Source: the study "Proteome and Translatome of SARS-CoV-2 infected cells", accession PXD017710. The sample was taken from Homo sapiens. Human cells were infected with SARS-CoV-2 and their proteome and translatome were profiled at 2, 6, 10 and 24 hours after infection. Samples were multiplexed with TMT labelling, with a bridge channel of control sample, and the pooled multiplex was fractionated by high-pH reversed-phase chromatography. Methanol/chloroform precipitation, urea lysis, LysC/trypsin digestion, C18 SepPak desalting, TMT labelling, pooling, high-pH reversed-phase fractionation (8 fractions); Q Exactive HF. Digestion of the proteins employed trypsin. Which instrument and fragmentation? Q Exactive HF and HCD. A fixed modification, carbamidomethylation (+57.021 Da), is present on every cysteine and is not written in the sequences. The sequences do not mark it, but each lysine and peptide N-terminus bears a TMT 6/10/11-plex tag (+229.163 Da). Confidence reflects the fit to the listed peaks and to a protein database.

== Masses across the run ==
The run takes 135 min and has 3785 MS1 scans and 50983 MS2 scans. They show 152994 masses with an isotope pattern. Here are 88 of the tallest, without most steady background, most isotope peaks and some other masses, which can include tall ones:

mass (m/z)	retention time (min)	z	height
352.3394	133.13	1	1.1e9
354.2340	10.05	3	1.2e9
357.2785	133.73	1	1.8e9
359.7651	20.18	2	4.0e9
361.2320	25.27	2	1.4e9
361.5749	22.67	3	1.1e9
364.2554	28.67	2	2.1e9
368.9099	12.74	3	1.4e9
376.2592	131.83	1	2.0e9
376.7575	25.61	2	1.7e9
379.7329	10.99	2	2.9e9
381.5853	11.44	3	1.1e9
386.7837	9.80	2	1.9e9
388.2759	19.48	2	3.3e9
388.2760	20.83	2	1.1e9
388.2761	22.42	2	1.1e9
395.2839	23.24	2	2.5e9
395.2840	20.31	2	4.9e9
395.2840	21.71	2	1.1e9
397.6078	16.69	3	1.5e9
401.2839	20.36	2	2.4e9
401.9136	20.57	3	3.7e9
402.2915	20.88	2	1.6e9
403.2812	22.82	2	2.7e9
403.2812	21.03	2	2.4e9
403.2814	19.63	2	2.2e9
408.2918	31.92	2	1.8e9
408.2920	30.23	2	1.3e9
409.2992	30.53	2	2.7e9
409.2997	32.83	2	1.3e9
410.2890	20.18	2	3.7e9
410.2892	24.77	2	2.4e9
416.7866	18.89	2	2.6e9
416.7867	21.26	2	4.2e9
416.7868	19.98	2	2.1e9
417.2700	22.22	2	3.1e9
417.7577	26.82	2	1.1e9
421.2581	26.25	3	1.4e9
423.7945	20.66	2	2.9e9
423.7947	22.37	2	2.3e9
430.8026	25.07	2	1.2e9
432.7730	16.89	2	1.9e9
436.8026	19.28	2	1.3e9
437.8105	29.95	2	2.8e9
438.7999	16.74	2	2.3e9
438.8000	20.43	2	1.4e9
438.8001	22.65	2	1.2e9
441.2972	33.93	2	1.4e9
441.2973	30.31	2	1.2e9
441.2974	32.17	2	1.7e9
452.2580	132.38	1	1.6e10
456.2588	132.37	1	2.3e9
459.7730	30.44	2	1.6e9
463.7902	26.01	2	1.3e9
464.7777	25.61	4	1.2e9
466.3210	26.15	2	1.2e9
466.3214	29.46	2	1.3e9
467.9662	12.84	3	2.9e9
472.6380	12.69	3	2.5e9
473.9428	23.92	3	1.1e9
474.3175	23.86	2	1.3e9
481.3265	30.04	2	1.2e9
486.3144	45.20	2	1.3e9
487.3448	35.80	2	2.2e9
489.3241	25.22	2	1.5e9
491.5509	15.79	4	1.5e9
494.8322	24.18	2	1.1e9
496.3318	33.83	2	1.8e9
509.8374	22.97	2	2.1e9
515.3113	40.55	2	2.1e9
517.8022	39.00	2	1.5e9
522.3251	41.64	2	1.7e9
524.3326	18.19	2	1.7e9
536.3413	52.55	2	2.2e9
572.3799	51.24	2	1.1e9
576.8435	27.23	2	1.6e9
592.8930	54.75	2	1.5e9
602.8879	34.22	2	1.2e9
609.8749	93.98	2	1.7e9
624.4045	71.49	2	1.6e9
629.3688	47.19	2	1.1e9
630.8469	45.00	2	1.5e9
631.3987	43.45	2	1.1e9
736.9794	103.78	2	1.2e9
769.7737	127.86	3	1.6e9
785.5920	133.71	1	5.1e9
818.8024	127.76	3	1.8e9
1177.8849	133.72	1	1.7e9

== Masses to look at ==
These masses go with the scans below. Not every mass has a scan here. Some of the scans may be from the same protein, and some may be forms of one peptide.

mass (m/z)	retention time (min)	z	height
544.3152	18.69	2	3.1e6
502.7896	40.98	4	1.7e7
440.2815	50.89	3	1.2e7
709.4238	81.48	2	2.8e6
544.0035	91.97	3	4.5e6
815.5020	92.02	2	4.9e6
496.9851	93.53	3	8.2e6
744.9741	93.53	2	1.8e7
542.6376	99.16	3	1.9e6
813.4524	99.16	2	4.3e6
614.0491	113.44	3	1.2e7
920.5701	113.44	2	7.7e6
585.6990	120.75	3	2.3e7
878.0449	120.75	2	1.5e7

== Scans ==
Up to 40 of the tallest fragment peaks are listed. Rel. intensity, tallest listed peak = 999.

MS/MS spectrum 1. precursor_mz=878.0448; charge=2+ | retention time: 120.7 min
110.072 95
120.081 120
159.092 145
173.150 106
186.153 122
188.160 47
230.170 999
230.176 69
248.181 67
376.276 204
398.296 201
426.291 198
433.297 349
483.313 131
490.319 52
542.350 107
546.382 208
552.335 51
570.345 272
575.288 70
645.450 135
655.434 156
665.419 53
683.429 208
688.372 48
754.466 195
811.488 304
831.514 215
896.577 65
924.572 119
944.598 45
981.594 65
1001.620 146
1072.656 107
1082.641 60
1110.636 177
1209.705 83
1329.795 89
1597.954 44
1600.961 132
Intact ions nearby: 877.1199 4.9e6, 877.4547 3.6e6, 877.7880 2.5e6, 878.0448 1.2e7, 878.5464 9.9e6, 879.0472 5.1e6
First choice: PVGSLAGIGEVLGK [99%]
From: Barrier-to-autointegration factor (BANF1, O75531)
Explained peaks: 230.17 = cleaved tag, 376.28 = y1, 398.30 = a2, 426.29 = b2, 433.30 = y2, 483.31 = b3, 542.35 = a4, 546.38 = y3, 552.34 = b4-H2O, 570.35 = b4, 645.45 = y4, 655.43 = a5, 665.42 = b5-H2O, 683.43 = b5, 754.47 = b6, 811.49 = b7, 831.51 = y6, 896.58 = a8, 924.57 = b8, 944.60 = y7, 981.59 = b9, 1001.62 = y8, 1072.66 = y9, 1082.64 = a10, 1110.64 = b10, 1209.71 = b11, 1329.80 = y12

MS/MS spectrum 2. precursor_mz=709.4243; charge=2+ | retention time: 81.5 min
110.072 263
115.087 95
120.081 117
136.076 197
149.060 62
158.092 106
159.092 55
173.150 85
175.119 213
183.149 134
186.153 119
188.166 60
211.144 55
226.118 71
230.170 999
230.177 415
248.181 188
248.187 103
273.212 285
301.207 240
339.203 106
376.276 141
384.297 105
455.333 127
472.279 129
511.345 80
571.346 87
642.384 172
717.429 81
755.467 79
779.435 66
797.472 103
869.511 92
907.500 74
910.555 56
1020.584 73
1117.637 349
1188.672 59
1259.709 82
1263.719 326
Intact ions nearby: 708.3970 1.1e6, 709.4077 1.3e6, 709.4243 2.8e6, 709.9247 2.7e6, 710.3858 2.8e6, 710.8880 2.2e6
First choice: APLQGTLLGYR [99%]
From: Tyrosine-protein kinase receptor UFO (AXL, P30530)
Explained peaks: 136.08 = immonium Y, 158.09 = y1-NH3, 175.12 = y1, 230.17 = cleaved tag, 273.21 = a1, 301.21 = b1, 339.20 = internal PLQ, 511.35 = b3, 779.44 = y7, 797.47 = b6, 907.50 = y8, 910.56 = b7, 1020.58 = y9, 1117.64 = y10

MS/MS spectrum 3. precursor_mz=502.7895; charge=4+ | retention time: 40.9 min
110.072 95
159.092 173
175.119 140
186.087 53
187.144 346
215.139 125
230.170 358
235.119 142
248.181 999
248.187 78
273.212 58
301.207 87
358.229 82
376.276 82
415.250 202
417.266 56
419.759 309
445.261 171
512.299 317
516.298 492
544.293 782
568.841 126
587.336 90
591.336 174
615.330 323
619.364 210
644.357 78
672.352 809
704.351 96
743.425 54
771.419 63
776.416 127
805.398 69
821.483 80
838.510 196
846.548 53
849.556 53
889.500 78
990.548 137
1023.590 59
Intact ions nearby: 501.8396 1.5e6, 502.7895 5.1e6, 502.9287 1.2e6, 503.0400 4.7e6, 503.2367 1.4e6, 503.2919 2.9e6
First choice: no peptide assigned

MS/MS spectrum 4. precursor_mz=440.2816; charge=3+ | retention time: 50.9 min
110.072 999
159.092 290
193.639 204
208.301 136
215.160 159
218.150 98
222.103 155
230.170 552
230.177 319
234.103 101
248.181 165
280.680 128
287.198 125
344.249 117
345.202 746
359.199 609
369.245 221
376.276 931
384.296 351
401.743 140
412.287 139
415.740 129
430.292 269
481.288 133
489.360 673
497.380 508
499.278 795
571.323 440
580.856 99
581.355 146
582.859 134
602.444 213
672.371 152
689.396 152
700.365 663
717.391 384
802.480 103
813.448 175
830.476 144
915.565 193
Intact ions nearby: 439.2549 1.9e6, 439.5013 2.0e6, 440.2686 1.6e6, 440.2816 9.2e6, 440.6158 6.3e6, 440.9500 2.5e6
First choice: RAMELLK [50%]; RAMEILK [50%]
From: Chaperone Ric-8A (RIC8A, Q9NPQ8) (or a close relative)
Explained peaks (best match): 193.64 = b1^2+, 230.17 = cleaved tag, 359.20 = b4^2+, 376.28 = y1, 415.74 = b5^2+, 489.36 = y2, 571.32 = b3-NH3, 602.44 = y3, 689.40 = a4, 700.37 = b4-NH3, 717.39 = b4, 802.48 = a5, 813.45 = b5-NH3, 830.48 = b5

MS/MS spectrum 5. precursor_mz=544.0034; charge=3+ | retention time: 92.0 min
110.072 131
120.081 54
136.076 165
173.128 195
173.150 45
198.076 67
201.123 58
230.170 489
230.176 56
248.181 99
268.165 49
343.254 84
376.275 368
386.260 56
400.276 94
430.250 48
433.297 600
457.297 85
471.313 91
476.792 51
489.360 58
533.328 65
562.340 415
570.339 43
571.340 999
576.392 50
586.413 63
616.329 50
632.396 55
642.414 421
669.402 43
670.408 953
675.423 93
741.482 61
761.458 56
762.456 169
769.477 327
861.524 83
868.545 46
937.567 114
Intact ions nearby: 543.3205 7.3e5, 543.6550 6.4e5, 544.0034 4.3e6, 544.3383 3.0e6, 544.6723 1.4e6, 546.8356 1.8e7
First choice: LGGNVVVSLEGK [99%]
From: Cofilin-2 (CFL2, Q9Y281)
Explained peaks: 173.13 = internal SL-CO, 201.12 = internal SL, 230.17 = cleaved tag, 343.25 = b1, 376.28 = y1, 400.28 = b2, 433.30 = y2, 457.30 = b3, 562.34 = y3, 571.34 = b4, 642.41 = a5, 670.41 = b5, 675.42 = y4, 741.48 = a6, 762.46 = y5, 769.48 = b6, 861.52 = y6, 868.55 = b7, 937.57 = b8-H2O

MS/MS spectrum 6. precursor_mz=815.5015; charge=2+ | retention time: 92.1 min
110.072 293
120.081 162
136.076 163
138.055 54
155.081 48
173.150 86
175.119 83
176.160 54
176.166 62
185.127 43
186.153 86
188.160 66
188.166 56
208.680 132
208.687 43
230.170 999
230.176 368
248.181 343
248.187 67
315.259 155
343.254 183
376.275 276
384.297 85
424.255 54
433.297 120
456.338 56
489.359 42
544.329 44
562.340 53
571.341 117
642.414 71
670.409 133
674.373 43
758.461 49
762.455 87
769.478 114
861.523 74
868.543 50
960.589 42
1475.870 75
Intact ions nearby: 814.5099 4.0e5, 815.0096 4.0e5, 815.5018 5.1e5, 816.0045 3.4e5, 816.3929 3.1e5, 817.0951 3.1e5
Same neutral mass as scan 5, at another charge and at about the same time. The peaks in common include that scan's b5, b6, b7, y1, y2, y3, y5 and y6.
First choice: LGGNVVVSLEGK [99%]
From: Cofilin-2 (CFL2, Q9Y281)
Explained peaks: 230.17 = cleaved tag, 315.26 = a1, 343.25 = b1, 376.28 = y1, 433.30 = y2, 544.33 = y3-H2O, 562.34 = y3, 571.34 = b4, 642.41 = a5, 670.41 = b5, 762.46 = y5, 769.48 = b6, 861.52 = y6, 868.54 = b7, 960.59 = y7

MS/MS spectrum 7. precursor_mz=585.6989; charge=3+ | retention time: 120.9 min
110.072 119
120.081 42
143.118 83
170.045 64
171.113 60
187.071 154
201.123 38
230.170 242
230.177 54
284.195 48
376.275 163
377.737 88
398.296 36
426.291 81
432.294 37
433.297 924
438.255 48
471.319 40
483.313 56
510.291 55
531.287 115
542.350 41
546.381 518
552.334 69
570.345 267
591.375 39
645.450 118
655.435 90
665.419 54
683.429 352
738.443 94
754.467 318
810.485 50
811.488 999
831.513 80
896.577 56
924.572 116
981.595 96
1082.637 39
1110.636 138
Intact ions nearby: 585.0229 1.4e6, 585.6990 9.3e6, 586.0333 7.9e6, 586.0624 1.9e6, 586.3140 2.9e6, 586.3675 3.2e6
The same neutral mass as scan 1, in a different charge state and at about the same time. Recurring here: scan 1's b8, b9, b10, y1, y2, y3, y4 and y6.
First choice: PVGSLAGIGEVLGK [99%]
From: Barrier-to-autointegration factor (BANF1, O75531)
Explained peaks: 143.12 = internal GI-CO, 171.11 = internal GI, 187.07 = internal GE, 201.12 = internal SL, 230.17 = cleaved tag, 376.28 = y1, 398.30 = a2, 426.29 = b2, 433.30 = y2, 483.31 = b3, 542.35 = a4, 546.38 = y3, 552.33 = b4-H2O, 570.35 = b4, 645.45 = y4, 655.44 = a5, 665.42 = b5-H2O, 683.43 = b5, 754.47 = b6, 811.49 = b7, 831.51 = y6, 896.58 = a8, 924.57 = b8, 981.60 = b9, 1082.64 = a10, 1110.64 = b10

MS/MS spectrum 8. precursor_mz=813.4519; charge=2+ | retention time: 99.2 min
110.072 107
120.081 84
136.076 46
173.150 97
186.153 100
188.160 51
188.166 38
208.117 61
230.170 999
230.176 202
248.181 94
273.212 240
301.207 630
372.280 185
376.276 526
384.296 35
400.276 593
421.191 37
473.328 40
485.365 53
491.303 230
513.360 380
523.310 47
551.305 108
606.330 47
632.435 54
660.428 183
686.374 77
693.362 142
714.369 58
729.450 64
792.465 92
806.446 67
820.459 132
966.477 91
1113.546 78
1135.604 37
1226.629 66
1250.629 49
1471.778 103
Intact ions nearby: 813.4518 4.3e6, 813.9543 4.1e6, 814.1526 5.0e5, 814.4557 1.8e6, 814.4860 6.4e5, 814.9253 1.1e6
First choice: AVLFCLSDDK [99%]
From: Cofilin-2 (CFL2, Q9Y281)
Explained peaks: 120.08 = immonium F, 230.17 = cleaved tag, 273.21 = a1, 301.21 = b1, 372.28 = a2, 376.28 = y1, 400.28 = b2, 421.19 = internal LFC, 485.37 = a3, 491.30 = y2, 513.36 = b3, 606.33 = y3, 632.44 = a4, 660.43 = b4, 693.36 = y4, 792.47 = a5, 806.45 = y5, 820.46 = b5, 966.48 = y6, 1113.55 = y7, 1135.60 = b8, 1226.63 = y8, 1250.63 = b9

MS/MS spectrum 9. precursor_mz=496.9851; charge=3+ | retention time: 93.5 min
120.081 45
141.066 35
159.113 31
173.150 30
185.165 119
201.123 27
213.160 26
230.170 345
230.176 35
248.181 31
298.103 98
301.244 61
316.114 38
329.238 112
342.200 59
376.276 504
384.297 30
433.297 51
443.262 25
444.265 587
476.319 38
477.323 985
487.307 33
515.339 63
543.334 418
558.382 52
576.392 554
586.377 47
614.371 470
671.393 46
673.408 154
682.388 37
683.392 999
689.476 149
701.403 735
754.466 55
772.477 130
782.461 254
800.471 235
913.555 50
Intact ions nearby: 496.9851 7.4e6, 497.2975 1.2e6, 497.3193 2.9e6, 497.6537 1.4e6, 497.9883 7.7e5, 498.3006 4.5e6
First choice: VDVASVIVTK [99%]
From: Signal recognition particle subunit SRP54 (SRP54, P61011)
Explained peaks: 185.17 = internal VI-CO, 201.12 = internal VT, 213.16 = internal VI, 230.17 = cleaved tag, 301.24 = a1, 329.24 = b1, 376.28 = y1, 444.27 = b2, 477.32 = y2, 515.34 = a3, 543.33 = b3, 558.38 = y3-H2O, 576.39 = y3, 586.38 = a4, 614.37 = b4, 673.41 = a5, 683.39 = b5-H2O, 689.48 = y4, 701.40 = b5, 772.48 = a6, 782.46 = b6-H2O, 800.47 = b6, 913.56 = b7

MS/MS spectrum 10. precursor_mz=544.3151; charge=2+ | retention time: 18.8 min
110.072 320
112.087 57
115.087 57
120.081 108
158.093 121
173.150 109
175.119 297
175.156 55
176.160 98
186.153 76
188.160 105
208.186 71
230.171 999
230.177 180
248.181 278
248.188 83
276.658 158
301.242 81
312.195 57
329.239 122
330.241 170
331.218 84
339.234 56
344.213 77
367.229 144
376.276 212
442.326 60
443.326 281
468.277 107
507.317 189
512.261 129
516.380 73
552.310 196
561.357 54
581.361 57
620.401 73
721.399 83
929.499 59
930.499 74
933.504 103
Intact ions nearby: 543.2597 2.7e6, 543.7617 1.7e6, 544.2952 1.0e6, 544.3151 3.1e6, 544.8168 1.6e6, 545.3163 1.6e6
First choice: HGQFTLR [75%]; other [25%]
From: Signal recognition particle subunit SRP54 (SRP54, P61011), if the peptide is right
Explained peaks: 110.07 = immonium H, 112.09 = immonium R-NH3, 120.08 = immonium F, 158.09 = y1-NH3, 175.12 = y1, 230.17 = cleaved tag, 339.23 = a1, 367.23 = b1, 552.31 = b3, 721.40 = y6

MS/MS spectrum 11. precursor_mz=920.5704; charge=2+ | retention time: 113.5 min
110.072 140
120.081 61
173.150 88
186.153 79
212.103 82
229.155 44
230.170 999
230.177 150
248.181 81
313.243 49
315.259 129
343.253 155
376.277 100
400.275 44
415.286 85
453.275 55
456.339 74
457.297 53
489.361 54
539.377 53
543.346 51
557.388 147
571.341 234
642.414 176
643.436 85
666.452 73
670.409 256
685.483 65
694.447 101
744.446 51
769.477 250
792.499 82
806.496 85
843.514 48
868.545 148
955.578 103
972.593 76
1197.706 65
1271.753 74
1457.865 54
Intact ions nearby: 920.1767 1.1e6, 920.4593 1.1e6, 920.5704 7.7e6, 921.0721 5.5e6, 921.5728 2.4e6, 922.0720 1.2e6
Relative to scan 6, the neutral mass is about 210.14 Da heavier. Shared peaks include scan 6's b1, b4, b5, b6 and b7. Moved by the same mass: scan 6's y2 to 643.44 (y4 here), y5 to 972.59 (y7 here).
First choice: LGGNVVVSLEGKPL [99%]
From: Cofilin-2 (CFL2, Q9Y281)
Explained peaks: 229.16 = y2, 230.17 = cleaved tag, 315.26 = a1, 343.25 = b1, 400.28 = b2, 457.30 = b3, 543.35 = a4, 571.34 = b4, 642.41 = a5, 643.44 = y4, 670.41 = b5, 769.48 = b6, 806.50 = b12^2+, 868.55 = b7, 955.58 = b8, 972.59 = y7, 1197.71 = b10

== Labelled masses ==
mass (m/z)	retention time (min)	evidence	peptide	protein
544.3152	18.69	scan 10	HGQFTLR (uncertain)	SRP54, if the peptide is right
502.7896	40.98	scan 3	unassigned	-
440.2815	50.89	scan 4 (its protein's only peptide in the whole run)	RAMELLK (I or L uncertain)	RIC8A (or a close relative) (rests on one peptide)
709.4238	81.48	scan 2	APLQGTLLGYR	AXL
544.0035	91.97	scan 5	LGGNVVVSLEGK	CFL2
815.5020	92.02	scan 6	LGGNVVVSLEGK	CFL2
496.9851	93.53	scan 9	VDVASVIVTK	SRP54
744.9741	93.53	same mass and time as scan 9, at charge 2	VDVASVIVTK	SRP54
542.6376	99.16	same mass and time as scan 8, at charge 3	AVLFCLSDDK	CFL2
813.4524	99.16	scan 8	AVLFCLSDDK	CFL2
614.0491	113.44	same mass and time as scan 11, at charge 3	LGGNVVVSLEGKPL	CFL2
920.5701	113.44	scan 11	LGGNVVVSLEGKPL	CFL2
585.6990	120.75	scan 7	PVGSLAGIGEVLGK	BANF1
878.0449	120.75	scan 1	PVGSLAGIGEVLGK	BANF1

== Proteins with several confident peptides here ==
- Scans 5, 6, 8 and 11: 3 peptides of Cofilin-2 (CFL2, Q9Y281). These scans cover residues 35-44 and 153-166 of its 166 residues.